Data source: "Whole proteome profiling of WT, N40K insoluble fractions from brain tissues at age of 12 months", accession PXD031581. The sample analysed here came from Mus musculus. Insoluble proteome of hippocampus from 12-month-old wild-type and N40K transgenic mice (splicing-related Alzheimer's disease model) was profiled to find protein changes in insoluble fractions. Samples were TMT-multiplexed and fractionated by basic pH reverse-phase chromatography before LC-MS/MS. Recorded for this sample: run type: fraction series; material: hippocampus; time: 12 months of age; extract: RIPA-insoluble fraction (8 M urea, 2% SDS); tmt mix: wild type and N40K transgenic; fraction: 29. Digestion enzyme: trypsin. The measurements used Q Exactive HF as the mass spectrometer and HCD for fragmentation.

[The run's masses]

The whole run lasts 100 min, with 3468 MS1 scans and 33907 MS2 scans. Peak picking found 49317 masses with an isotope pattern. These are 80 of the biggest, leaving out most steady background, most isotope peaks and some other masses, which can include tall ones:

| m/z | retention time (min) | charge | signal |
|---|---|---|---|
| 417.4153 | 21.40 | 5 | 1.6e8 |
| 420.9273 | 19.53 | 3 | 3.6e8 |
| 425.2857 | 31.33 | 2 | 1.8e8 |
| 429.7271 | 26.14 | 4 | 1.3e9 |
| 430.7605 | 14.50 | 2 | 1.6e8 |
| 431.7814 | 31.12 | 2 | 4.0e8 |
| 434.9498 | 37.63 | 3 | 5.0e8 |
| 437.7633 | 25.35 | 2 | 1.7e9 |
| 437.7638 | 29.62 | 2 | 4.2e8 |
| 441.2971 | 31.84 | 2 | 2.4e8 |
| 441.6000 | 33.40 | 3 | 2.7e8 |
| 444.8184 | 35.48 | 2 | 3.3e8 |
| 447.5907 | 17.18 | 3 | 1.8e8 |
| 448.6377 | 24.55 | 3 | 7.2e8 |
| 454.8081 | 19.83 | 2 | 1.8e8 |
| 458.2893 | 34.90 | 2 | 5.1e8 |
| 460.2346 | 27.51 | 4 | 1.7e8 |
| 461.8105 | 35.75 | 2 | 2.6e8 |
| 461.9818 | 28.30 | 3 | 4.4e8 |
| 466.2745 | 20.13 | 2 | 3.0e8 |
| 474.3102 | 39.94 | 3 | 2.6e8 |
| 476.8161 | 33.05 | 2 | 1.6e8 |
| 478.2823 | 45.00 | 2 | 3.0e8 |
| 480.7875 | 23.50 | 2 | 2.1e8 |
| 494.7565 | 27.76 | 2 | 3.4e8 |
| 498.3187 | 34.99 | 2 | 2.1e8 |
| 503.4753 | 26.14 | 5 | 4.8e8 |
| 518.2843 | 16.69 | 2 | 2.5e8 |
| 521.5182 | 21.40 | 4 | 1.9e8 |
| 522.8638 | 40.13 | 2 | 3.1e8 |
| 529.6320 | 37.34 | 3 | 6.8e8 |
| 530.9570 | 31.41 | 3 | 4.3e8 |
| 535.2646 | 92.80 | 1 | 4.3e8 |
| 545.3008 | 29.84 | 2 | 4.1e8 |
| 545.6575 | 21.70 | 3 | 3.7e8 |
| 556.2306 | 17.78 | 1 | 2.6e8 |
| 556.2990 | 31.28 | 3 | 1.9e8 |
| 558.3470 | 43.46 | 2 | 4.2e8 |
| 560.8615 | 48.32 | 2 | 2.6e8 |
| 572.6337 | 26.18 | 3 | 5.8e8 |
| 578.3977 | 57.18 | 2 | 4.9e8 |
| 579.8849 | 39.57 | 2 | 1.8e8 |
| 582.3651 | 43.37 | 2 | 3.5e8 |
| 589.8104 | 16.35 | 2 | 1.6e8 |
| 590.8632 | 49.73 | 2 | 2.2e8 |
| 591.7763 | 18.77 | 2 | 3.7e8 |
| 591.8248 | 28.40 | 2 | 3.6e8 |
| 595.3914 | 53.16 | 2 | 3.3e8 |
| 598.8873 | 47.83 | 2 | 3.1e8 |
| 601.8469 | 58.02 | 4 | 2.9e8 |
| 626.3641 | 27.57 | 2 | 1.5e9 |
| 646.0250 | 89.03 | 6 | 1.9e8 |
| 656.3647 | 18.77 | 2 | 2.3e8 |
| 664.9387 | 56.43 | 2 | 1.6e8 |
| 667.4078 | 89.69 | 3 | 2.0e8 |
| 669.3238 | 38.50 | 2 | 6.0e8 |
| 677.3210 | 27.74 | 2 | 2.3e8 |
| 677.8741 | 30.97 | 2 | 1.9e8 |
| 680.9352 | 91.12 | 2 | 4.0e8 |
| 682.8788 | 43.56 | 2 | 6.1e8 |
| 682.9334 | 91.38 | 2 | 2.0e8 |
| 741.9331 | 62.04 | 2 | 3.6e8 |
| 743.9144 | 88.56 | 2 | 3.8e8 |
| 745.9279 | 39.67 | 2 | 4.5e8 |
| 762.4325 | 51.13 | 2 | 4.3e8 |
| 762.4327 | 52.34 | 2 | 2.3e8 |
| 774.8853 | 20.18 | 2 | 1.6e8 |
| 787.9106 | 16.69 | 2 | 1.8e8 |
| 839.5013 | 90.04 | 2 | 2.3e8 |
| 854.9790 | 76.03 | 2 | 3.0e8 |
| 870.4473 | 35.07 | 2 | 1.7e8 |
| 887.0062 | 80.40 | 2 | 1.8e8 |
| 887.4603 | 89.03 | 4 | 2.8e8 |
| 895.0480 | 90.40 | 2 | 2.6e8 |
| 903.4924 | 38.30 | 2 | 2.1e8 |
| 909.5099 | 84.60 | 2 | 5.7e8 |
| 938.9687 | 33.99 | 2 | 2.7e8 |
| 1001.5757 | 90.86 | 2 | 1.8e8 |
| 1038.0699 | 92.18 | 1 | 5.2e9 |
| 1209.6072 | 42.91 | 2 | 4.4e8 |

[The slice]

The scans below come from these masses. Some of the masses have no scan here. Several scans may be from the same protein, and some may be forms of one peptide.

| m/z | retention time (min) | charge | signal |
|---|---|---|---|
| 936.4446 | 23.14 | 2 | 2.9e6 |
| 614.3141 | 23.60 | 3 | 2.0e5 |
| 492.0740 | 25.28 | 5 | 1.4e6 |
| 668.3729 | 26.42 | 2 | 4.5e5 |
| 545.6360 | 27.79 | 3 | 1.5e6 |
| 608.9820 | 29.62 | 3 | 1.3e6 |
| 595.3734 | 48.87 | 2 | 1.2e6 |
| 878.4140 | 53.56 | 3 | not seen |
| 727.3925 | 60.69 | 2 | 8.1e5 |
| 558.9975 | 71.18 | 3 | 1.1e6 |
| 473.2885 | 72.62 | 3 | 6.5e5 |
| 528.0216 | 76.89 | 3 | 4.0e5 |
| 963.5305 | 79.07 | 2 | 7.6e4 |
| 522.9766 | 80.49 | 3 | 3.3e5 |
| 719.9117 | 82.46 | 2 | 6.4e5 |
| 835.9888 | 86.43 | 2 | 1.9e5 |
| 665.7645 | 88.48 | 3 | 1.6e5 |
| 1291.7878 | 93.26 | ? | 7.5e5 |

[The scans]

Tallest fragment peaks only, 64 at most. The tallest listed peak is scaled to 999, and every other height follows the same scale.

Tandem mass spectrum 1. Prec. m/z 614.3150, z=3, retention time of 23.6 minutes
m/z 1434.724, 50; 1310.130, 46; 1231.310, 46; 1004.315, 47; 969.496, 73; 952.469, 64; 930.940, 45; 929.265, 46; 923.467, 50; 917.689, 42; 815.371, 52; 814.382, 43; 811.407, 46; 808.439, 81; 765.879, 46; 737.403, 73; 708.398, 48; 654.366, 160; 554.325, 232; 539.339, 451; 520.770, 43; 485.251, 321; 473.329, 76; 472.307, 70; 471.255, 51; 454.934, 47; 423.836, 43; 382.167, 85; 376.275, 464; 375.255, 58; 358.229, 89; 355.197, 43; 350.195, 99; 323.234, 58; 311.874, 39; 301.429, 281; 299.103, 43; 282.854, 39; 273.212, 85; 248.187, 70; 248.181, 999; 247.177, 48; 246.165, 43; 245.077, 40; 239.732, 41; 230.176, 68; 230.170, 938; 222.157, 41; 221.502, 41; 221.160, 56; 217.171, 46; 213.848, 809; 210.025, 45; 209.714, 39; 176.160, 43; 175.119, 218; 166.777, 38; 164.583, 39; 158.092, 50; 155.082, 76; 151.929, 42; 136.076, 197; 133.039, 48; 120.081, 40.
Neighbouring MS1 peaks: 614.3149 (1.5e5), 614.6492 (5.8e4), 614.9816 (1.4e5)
Putative peptide: [+229.1629]-QRGPGEDAM[+15.9949]DYK[+229.1629] (prob. 99%)
Peak labels:
- imm. Y, 136.076
- tag ion, 230.170
- b1, 358.229
- y1, 376.275
- b7++, 485.251
- b8++, 520.770
- y2, 539.339
- b3-NH3, 554.325
- y3, 654.366
- b5-NH3, 708.398
- y4-CH4SO, 737.403
- y5-CH4SO, 808.439
- y6-CH4SO, 923.467
- b7-NH3, 952.469
- b7, 969.496

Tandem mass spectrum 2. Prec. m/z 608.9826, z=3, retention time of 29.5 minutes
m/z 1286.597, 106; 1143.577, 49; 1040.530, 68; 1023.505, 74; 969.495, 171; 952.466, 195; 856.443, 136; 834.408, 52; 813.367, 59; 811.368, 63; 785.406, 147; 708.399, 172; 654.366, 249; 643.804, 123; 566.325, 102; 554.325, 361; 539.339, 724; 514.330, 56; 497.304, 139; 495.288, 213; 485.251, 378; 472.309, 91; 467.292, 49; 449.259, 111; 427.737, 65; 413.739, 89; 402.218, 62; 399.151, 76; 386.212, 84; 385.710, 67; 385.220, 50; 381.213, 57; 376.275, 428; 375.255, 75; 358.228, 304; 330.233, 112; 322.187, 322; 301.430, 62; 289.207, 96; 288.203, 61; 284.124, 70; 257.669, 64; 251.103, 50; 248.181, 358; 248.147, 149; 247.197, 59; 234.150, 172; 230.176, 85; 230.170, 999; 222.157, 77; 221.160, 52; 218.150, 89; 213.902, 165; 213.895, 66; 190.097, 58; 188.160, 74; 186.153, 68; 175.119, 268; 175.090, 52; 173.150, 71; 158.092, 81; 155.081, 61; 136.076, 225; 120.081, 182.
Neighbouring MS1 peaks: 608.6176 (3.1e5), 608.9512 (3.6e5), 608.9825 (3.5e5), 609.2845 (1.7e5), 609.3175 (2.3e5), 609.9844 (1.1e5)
Compared with scan 1, the neutral mass is about 16.00 Da lighter. The peaks in common include that scan's b1, b7, b7++, y1, y2 and y3.
Putative peptide: [+229.1629]-QRGPGEDAMDYK[+229.1629] (prob. 99%)
Peak labels:
- imm. Y, 136.076
- internal GP, 155.081
- tag ion, 230.170
- b2++, 257.669
- internal PGE, 284.124
- a1, 330.233
- b1, 358.228
- y1, 376.275
- internal PGED, 399.151
- b6++, 427.737
- b7++, 485.251
- b2-NH3, 497.304
- b2, 514.330
- y2, 539.339
- b3-NH3, 554.325
- b10++, 643.804
- y3, 654.366
- b5-NH3, 708.399
- y4, 785.406
- y5, 856.443
- b7-NH3, 952.466
- b7, 969.495
- b8-NH3, 1023.505
- b8, 1040.530
- b10, 1286.597

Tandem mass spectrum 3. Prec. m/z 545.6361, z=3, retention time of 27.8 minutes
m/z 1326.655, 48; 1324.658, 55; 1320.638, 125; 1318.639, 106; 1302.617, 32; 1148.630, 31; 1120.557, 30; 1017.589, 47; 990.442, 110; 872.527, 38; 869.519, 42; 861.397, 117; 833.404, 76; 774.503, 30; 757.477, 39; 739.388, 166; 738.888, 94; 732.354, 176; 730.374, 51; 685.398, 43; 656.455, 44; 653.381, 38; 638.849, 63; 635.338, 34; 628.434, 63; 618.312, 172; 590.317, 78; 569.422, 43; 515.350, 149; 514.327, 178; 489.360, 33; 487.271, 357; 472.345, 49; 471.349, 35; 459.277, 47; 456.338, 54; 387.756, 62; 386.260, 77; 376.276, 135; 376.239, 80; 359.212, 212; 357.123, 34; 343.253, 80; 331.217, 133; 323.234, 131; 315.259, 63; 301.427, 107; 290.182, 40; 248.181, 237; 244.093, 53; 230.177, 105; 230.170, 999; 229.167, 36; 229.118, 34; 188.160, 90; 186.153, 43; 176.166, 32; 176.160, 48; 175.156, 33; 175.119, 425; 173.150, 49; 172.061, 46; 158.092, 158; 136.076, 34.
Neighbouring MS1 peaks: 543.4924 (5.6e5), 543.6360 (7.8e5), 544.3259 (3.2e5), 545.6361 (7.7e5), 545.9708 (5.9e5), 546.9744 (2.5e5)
Putative peptide: [+229.1629]-EQMNEELK[+229.1629]R (prob. 99%)
Peak labels:
- y1-NH3, 158.092
- y1, 175.119
- tag ion, 230.170
- internal NE, 244.093
- y3++, 323.234
- a1, 331.217
- b1, 359.212
- y4++, 387.756
- a2, 459.277
- internal LK[+229.1629], 471.349
- b2, 487.271
- y2-NH3, 515.350
- a3, 590.317
- b3, 618.312
- y3-NH3, 628.434
- y8++, 638.849
- b4, 732.354
- y4-NH3, 757.477
- y4, 774.503
- a5, 833.404
- b5, 861.397
- b6, 990.442
- y6, 1017.589
- y7, 1148.630

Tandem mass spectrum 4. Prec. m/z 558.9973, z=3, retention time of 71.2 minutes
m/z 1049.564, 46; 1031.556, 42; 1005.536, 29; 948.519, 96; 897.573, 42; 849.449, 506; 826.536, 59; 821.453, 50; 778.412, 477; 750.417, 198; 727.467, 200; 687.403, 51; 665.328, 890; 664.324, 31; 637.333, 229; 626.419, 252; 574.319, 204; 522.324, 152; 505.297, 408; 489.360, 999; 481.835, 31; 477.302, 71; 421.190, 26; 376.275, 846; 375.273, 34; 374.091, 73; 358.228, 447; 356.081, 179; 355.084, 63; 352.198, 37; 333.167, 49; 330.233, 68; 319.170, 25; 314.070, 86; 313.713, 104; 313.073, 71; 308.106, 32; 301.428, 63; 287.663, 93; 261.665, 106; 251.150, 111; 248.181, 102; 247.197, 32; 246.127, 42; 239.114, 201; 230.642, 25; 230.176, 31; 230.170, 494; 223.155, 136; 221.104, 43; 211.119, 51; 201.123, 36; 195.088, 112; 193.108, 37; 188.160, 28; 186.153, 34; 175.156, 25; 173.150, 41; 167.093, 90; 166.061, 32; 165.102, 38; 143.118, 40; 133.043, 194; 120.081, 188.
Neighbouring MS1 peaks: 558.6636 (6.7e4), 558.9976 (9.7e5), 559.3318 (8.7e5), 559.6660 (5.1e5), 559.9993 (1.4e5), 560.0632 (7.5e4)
Putative peptide: [+229.1629]-QFC[+57.0215]IAVTHLK[+229.1629] (prob. 99%)
Peak labels:
- imm. F, 120.081
- imm. C(cam), 133.043
- internal VT, 201.123
- internal TH-CO, 211.119
- internal TH-H2O, 221.104
- internal HL-CO, 223.155
- tag ion, 230.170
- internal TH, 239.114
- internal HL, 251.150
- internal FC[+57.0215], 308.106
- y3++, 313.713
- a1, 330.233
- internal THL, 352.198
- b1, 358.228
- y1, 376.275
- internal FC[+57.0215]I, 421.190
- a2, 477.302
- y2, 489.360
- b2, 505.297
- y3, 626.419
- a3, 637.333
- b3, 665.328
- y4, 727.467
- a4, 750.417
- b4, 778.412
- a5, 821.453
- y5, 826.536
- b5, 849.449
- y6, 897.573
- b6, 948.519
- b7-H2O, 1031.556
- b7, 1049.564

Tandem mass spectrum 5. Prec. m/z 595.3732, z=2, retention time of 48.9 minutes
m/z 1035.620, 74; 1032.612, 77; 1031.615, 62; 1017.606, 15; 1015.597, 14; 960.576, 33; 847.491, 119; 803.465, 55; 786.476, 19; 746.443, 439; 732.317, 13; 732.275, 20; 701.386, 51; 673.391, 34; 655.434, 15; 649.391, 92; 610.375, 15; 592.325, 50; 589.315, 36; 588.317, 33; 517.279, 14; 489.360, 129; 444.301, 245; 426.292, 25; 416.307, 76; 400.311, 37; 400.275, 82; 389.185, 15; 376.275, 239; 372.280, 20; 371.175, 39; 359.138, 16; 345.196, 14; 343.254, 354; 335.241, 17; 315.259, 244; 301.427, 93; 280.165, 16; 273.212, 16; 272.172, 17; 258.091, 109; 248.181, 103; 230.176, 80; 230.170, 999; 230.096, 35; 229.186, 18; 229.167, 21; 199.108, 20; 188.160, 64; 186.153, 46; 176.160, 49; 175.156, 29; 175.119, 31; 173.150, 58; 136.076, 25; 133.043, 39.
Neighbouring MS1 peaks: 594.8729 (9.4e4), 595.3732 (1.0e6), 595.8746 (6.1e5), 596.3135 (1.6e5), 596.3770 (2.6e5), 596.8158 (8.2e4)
Putative peptide: unknown

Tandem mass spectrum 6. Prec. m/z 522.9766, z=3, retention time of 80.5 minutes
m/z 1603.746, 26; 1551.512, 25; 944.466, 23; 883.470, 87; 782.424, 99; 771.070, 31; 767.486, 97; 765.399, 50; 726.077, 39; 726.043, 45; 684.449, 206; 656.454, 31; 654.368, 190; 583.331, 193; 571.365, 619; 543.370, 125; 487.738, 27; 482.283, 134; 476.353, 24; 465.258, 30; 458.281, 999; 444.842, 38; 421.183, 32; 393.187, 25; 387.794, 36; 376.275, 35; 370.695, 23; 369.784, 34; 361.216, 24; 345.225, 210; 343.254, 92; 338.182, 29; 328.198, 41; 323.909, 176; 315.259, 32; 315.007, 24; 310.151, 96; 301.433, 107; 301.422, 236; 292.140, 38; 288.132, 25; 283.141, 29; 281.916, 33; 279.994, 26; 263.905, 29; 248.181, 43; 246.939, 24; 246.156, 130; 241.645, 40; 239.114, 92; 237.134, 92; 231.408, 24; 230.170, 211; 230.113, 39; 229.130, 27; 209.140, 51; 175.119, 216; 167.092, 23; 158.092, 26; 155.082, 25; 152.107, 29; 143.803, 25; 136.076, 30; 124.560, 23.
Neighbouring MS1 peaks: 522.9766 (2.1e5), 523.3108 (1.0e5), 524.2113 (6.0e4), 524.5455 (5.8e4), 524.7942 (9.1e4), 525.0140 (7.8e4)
Putative peptide: [+229.1629]-LDLLTQATHVAR (prob. 99%)
Peak labels:
- y1-NH3, 158.092
- y1, 175.119
- internal HV-CO, 209.140
- y2-NH3, 229.130
- internal TQ, 230.113
- tag ion, 230.170
- internal HV, 237.134
- internal TH, 239.114
- y4++, 241.645
- y2, 246.156
- internal ATH-H2O, 292.140
- internal ATH, 310.151
- a1, 315.259
- y3-NH3, 328.198
- internal THV, 338.182
- b1, 343.254
- y3, 345.225
- b2, 458.281
- y4-NH3, 465.258
- y4, 482.283
- a3, 543.370
- b3, 571.365
- y5, 583.331
- y6, 654.368
- a4, 656.454
- b4, 684.449
- y7-NH3, 765.399
- b5-H2O, 767.486
- y7, 782.424
- y8, 883.470

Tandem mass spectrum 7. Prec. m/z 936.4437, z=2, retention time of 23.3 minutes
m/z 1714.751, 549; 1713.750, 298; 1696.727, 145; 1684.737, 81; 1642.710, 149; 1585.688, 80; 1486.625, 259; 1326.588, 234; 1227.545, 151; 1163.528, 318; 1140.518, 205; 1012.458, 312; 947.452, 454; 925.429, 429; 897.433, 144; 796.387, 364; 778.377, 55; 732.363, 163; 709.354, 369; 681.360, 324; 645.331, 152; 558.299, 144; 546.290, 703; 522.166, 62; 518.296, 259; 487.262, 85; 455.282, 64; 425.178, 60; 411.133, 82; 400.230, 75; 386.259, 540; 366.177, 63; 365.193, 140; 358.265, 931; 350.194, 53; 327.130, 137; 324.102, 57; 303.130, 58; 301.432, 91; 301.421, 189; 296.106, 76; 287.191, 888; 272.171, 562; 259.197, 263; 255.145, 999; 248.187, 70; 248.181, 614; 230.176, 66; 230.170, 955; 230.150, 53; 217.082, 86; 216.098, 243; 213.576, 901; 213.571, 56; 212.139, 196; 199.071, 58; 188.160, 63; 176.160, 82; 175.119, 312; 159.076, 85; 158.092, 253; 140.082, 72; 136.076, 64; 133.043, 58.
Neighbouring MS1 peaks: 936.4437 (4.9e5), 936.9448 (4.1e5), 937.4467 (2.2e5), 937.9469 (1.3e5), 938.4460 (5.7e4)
Putative peptide: [+229.1629]-GVC[+57.0215]YSESQSSASQPR (prob. 99%)
Peak labels:
- imm. C(cam), 133.043
- imm. Y, 136.076
- y1-NH3, 158.092
- internal SA, 159.076
- y1, 175.119
- internal SE-H2O, 199.071
- internal SQ, 216.098
- internal SE, 217.082
- tag ion, 230.170
- y2-NH3, 255.145
- a1, 259.197
- y2, 272.171
- b1, 287.191
- internal C[+57.0215]Y-CO, 296.106
- internal SQS, 303.130
- internal C[+57.0215]Y, 324.102
- a2, 358.265
- b2, 386.259
- y3, 400.230
- internal C[+57.0215]YS, 411.133
- y4, 487.262
- a3, 518.296
- b3, 546.290
- y5, 558.299
- y6, 645.331
- a4, 681.360
- b4, 709.354
- y7, 732.363
- b5-H2O, 778.377
- b5, 796.387
- a6, 897.433
- b6, 925.429
- y9, 947.452
- b7, 1012.458
- b8, 1140.518
- y11, 1163.528
- b9, 1227.545
- y12, 1326.588
- y13, 1486.625
- y14, 1585.688

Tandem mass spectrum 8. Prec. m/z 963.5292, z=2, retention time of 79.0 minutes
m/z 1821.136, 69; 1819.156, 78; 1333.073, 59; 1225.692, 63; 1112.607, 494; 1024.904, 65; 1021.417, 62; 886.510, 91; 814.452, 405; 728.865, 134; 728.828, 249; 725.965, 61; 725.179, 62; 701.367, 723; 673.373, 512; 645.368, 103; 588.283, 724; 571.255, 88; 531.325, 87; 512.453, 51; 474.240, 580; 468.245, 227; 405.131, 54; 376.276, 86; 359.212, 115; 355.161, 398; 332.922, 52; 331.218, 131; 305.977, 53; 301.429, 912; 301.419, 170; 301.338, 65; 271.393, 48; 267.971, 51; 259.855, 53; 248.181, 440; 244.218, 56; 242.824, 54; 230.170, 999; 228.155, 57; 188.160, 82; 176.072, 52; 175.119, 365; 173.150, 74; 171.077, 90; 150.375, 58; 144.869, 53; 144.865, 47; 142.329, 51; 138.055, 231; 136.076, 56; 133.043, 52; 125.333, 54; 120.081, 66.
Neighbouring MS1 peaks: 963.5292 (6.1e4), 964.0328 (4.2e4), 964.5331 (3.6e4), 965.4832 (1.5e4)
Putative peptide: [+229.1629]-EDNLIPEQINGSIVR (prob. 99%)
Peak labels:
- y1, 175.119
- tag ion, 230.170
- a1, 331.218
- internal PEQ, 355.161
- b1, 359.212
- internal IPEQ, 468.245
- b2, 474.240
- y5, 531.325
- b3-NH3, 571.255
- b3, 588.283
- y6, 645.368
- a4, 673.373
- b4, 701.367
- b5, 814.452
- y8, 886.510
- y10, 1112.607
- y11, 1225.692

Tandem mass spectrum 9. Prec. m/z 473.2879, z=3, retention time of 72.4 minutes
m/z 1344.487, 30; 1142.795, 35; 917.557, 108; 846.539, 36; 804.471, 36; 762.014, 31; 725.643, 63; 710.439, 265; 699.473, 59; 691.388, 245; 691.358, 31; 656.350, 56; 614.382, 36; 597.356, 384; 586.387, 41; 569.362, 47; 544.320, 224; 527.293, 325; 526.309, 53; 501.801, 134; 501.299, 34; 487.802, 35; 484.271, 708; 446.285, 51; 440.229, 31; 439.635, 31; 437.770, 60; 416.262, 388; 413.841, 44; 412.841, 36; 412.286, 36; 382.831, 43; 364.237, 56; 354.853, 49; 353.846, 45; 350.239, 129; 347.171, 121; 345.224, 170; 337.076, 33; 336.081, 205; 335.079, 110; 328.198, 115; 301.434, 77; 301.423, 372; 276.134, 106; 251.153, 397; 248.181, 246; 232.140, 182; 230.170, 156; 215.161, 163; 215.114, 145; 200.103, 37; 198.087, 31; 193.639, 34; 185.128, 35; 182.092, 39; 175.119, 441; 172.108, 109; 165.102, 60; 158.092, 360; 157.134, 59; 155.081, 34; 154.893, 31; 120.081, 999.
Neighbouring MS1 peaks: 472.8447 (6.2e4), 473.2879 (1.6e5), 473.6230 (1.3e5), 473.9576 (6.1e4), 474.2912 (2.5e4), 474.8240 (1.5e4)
Putative peptide: [+229.1629]-RDLLFQALGR (prob. 99%)
Peak labels:
- imm. F, 120.081
- internal AL-CO, 157.134
- y1-NH3, 158.092
- internal QA-CO, 172.108
- y1, 175.119
- internal AL, 185.128
- b1++, 193.639
- internal QA, 200.103
- y2-NH3, 215.114
- tag ion, 230.170
- y2, 232.140
- b2++, 251.153
- internal FQ, 276.134
- y3-NH3, 328.198
- y3, 345.224
- internal FQA, 347.171
- b4++, 364.237
- y4, 416.262
- b5++, 437.770
- b2-NH3, 484.271
- b2, 501.299
- b6++, 501.801
- y5-NH3, 527.293
- y5, 544.320
- a3, 586.387
- b3-NH3, 597.356
- b3, 614.382
- y6, 691.388
- b4-NH3, 710.439
- y7, 804.471
- y8, 917.557

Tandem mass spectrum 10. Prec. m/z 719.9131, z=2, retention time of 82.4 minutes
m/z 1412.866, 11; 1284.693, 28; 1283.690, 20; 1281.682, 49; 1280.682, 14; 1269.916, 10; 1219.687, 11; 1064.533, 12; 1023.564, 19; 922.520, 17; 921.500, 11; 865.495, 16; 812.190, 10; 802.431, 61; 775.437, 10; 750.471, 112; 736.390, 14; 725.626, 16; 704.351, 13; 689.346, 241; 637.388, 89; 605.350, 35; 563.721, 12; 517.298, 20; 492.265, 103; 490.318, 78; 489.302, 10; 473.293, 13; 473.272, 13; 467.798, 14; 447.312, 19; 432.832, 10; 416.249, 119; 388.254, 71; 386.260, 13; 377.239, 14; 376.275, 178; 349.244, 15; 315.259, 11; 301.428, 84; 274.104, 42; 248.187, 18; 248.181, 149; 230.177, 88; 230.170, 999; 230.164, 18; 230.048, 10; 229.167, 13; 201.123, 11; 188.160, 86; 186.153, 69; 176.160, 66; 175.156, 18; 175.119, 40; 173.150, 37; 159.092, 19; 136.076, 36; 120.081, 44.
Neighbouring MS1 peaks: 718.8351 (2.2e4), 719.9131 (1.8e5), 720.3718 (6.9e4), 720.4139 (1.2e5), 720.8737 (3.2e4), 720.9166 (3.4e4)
Putative peptide: [+229.1629]-WTGDLFNK[+229.1629] (prob. 99%)
Peak labels:
- imm. F, 120.081
- imm. W, 159.092
- tag ion, 230.170
- internal TGD, 274.104
- y1, 376.275
- a1, 388.254
- b1, 416.249
- y2-NH3, 473.293
- a2, 489.302
- y2, 490.318
- b2, 517.298
- y3, 637.388
- b4, 689.346
- y4, 750.471
- b5, 802.431
- y5, 865.495
- y6, 922.520
- y7, 1023.564

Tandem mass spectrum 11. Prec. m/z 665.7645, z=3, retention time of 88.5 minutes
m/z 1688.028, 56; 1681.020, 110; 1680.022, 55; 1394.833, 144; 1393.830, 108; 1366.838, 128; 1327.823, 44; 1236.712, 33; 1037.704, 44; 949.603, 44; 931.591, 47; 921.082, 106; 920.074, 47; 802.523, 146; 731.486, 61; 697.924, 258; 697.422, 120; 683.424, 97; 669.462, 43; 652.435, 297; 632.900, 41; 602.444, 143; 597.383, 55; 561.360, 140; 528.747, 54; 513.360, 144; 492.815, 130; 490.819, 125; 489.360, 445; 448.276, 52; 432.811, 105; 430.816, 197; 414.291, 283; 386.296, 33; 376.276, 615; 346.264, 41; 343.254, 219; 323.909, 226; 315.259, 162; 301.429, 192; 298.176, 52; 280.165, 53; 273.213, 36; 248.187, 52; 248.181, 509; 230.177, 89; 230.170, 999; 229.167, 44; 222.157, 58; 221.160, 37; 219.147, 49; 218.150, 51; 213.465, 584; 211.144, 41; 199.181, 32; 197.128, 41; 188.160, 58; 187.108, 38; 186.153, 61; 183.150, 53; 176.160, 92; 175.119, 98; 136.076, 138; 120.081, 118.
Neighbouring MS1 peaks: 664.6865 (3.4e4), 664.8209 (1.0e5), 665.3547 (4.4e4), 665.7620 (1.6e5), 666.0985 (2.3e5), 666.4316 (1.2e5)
Putative peptide: [+229.1629]-LAVRPLSVQAEILK[+229.1629] (prob. 99%)
Peak labels:
- tag ion, 230.170
- internal PLS-H2O, 280.165
- internal PLS, 298.176
- a1, 315.259
- b1, 343.254
- y1, 376.276
- a2, 386.296
- b2, 414.291
- y2, 489.360
- b3, 513.360
- b9++, 597.383
- y3, 602.444
- b10++, 632.900
- b4-NH3, 652.435
- b4, 669.462
- b11++, 697.422
- y4, 731.486
- y5, 802.523
- b7-NH3, 949.603
- b11, 1393.830
- b11 M+1, 1394.833

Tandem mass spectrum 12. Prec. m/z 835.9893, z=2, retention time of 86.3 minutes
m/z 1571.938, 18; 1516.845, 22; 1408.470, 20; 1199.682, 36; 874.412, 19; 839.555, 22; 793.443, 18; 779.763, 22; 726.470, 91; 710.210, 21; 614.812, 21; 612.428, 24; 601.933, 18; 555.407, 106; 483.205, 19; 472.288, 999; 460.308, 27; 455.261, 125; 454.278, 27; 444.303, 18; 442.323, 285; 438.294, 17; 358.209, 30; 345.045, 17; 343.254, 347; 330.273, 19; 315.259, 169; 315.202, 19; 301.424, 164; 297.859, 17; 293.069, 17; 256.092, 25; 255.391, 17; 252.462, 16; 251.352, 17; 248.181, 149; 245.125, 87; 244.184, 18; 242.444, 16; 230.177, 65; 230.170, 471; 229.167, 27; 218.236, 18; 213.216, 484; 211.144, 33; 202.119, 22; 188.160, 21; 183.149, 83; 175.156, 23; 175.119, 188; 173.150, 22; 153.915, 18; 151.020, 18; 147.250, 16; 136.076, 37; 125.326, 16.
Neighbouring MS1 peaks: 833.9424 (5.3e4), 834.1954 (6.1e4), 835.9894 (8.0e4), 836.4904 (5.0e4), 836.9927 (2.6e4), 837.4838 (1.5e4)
Putative peptide: [+229.1629]-LVLGNISGTDPLSR (prob. 99%)
Peak labels:
- y1, 175.119
- internal PL-CO, 183.149
- internal PL, 211.144
- tag ion, 230.170
- y2-NH3, 245.125
- a1, 315.259
- b1, 343.254
- y3-NH3, 358.209
- b2, 442.323
- y4-H2O, 454.278
- y4-NH3, 455.261
- y4, 472.288
- b3, 555.407
- b4, 612.428
- b5, 726.470
- b6, 839.555
- b10, 1199.682

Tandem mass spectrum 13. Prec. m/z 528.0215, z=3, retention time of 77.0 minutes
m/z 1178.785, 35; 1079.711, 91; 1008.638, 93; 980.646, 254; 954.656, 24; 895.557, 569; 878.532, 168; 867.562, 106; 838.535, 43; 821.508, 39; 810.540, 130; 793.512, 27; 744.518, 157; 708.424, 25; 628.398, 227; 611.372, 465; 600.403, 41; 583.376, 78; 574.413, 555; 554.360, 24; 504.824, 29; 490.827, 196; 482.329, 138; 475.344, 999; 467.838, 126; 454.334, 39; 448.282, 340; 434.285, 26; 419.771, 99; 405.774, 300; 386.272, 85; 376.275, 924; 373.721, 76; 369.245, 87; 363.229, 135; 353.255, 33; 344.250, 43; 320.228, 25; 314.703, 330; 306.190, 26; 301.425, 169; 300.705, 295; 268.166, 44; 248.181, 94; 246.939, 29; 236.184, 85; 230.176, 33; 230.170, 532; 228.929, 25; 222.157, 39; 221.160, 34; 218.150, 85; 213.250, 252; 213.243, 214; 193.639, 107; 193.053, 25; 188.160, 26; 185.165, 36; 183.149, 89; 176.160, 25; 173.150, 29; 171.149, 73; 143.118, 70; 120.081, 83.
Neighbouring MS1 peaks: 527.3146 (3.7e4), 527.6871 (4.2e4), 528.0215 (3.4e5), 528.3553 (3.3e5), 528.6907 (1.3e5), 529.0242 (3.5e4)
Putative peptide: [+229.1629]-RLEPLGIVVK[+229.1629] (prob. 99%)
Peak labels:
- b1++, 193.639
- tag ion, 230.170
- internal PLG, 268.166
- b3-NH3++, 306.190
- b3++, 314.703
- y4++, 344.250
- b4++, 363.229
- y1, 376.275
- b1, 386.272
- b5++, 419.771
- b6++, 448.282
- y2, 475.344
- b2-NH3, 482.329
- b7++, 504.824
- b8++, 554.360
- y3, 574.413
- a3, 600.403
- b3-NH3, 611.372
- b3, 628.398
- b4-NH3, 708.424
- y5, 744.518
- a5, 810.540
- b5-NH3, 821.508
- b5, 838.535
- a6, 867.562
- b6-NH3, 878.532
- b6, 895.557
- y7, 954.656
- a7, 980.646
- b7, 1008.638

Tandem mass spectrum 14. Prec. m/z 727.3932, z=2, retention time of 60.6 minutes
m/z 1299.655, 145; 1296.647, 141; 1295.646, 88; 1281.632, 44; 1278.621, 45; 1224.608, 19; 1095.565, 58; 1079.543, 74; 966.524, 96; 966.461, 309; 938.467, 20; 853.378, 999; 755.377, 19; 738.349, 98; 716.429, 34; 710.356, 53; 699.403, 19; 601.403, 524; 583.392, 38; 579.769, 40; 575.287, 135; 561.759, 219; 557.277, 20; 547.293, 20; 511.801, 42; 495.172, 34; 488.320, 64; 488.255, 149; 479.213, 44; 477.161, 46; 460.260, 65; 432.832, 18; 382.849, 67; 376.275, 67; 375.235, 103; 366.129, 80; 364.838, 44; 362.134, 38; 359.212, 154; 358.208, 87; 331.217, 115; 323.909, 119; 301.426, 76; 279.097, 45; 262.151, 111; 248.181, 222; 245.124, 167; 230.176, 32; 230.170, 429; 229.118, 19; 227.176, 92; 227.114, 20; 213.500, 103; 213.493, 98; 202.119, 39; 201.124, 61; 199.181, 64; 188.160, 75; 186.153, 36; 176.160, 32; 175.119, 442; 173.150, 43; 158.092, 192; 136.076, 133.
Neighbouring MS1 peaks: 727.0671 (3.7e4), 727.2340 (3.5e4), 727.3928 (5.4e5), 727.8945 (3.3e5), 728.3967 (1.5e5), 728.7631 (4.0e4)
Putative peptide: [+229.1629]-EESYDLILSR (prob. 99%)
Peak labels:
- imm. Y, 136.076
- y1-NH3, 158.092
- y1, 175.119
- internal LI-CO, 199.181
- internal LS, 201.124
- internal LI, 227.176
- internal DL, 229.118
- tag ion, 230.170
- y2-NH3, 245.124
- y2, 262.151
- internal YD, 279.097
- a1, 331.217
- y3-NH3, 358.208
- b1, 359.212
- internal SYD, 366.129
- y3, 375.235
- a2, 460.260
- internal SYDL, 479.213
- b2, 488.255
- y4, 488.320
- internal ESYD, 495.172
- a3, 547.293
- b3-H2O, 557.277
- b3, 575.287
- y5-H2O, 583.392
- y5, 601.403
- y6-NH3, 699.403
- a4, 710.356
- y6, 716.429
- b4, 738.349
- b5, 853.378
- a6, 938.467
- b6, 966.461
- y8, 966.524
- b7, 1079.543
- y9, 1095.565

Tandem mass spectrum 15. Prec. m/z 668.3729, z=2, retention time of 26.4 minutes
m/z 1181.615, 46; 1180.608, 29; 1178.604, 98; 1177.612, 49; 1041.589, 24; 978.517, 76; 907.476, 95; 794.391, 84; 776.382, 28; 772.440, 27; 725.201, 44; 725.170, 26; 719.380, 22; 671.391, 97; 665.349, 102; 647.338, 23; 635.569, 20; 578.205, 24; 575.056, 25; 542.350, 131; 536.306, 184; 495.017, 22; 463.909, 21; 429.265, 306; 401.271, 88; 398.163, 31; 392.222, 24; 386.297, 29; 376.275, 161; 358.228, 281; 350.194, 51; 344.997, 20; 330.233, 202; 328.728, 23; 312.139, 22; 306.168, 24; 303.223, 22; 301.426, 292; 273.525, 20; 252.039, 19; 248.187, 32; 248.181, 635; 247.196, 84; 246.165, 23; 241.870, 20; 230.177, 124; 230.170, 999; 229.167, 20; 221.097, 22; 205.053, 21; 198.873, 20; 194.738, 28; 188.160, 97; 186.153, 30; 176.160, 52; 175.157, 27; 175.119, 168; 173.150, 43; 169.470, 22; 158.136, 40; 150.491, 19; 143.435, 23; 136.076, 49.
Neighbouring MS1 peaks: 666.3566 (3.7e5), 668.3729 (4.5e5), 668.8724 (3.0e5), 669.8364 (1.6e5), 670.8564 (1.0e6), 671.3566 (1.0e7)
Putative peptide: [+229.1629]-QAIEEC[+57.0215]K[+229.1629] (prob. 99%)
Peak labels:
- tag ion, 230.170
- a1, 330.233
- b1, 358.228
- y1, 376.275
- a2, 401.271
- b2, 429.265
- y2, 536.306
- b3, 542.350
- y3-H2O, 647.338
- y3, 665.349
- b4, 671.391
- y4-H2O, 776.382
- y4, 794.391
- y5, 907.476
- y6, 978.517

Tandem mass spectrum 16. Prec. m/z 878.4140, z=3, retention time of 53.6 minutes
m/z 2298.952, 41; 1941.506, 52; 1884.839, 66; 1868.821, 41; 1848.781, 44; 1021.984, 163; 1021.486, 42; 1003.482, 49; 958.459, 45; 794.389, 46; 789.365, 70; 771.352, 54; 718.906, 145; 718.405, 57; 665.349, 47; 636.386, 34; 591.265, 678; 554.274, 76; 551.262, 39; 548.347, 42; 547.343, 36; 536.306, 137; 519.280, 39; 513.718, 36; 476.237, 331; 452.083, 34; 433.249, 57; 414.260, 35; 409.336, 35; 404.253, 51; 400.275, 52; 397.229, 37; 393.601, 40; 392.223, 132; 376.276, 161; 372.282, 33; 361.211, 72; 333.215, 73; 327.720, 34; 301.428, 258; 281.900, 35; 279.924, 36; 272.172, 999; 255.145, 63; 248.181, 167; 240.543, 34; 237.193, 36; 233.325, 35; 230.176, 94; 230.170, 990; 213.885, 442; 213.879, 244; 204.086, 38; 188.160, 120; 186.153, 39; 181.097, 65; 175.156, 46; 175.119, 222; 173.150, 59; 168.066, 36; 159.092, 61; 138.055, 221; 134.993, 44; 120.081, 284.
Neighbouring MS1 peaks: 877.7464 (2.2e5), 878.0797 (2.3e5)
Putative peptide: unknown

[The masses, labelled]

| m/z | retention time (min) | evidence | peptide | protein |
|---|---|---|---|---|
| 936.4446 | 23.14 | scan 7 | [+229.1629]-GVC[+57.0215]YSESQSSASQPR | Clcn6 |
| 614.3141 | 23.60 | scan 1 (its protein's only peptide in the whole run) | [+229.1629]-QRGPGEDAM[+15.9949]DYK[+229.1629] | Akt2 (rests on one peptide) |
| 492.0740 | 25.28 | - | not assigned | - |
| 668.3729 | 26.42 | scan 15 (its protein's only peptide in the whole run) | [+229.1629]-QAIEEC[+57.0215]K[+229.1629] | Def8 (rests on one peptide) |
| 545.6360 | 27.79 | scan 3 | [+229.1629]-EQMNEELK[+229.1629]R | Kcnb1 |
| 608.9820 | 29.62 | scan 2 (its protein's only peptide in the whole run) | [+229.1629]-QRGPGEDAMDYK[+229.1629] | Akt2 (rests on one peptide) |
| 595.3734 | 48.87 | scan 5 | not assigned | - |
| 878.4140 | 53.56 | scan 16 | not assigned | - |
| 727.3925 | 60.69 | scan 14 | [+229.1629]-EESYDLILSR | Gsta4 |
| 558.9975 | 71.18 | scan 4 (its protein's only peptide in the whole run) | [+229.1629]-QFC[+57.0215]IAVTHLK[+229.1629] | Noct (rests on one peptide) |
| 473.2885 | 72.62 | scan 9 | [+229.1629]-RDLLFQALGR | Farsb |
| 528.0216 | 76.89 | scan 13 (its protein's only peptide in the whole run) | [+229.1629]-RLEPLGIVVK[+229.1629] | Ascc3 (rests on one peptide) |
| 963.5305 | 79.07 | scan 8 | [+229.1629]-EDNLIPEQINGSIVR | Ptpn13 |
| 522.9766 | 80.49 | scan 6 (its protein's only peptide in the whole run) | [+229.1629]-LDLLTQATHVAR | Tctn2 (rests on one peptide) |
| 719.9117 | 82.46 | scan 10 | [+229.1629]-WTGDLFNK[+229.1629] | Clcn6 |
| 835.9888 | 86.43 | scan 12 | [+229.1629]-LVLGNISGTDPLSR | Ptpn13 |
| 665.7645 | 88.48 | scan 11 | [+229.1629]-LAVRPLSVQAEILK[+229.1629] | Ptpn13 |
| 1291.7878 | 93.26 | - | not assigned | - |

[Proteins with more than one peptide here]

- Scans 7 and 10: 2 peptides of H(+)/Cl(-) exchange transporter 6 (Clcn6, O35454). These scans cover residues 567-574 and 758-772 of its 870 residues.
- Scans 8, 11 and 12: 3 peptides of Tyrosine-protein phosphatase non-receptor type 13 (Ptpn13, Q64512). These scans cover residues 175-188, 913-926 and 1508-1522 of its 2453 residues.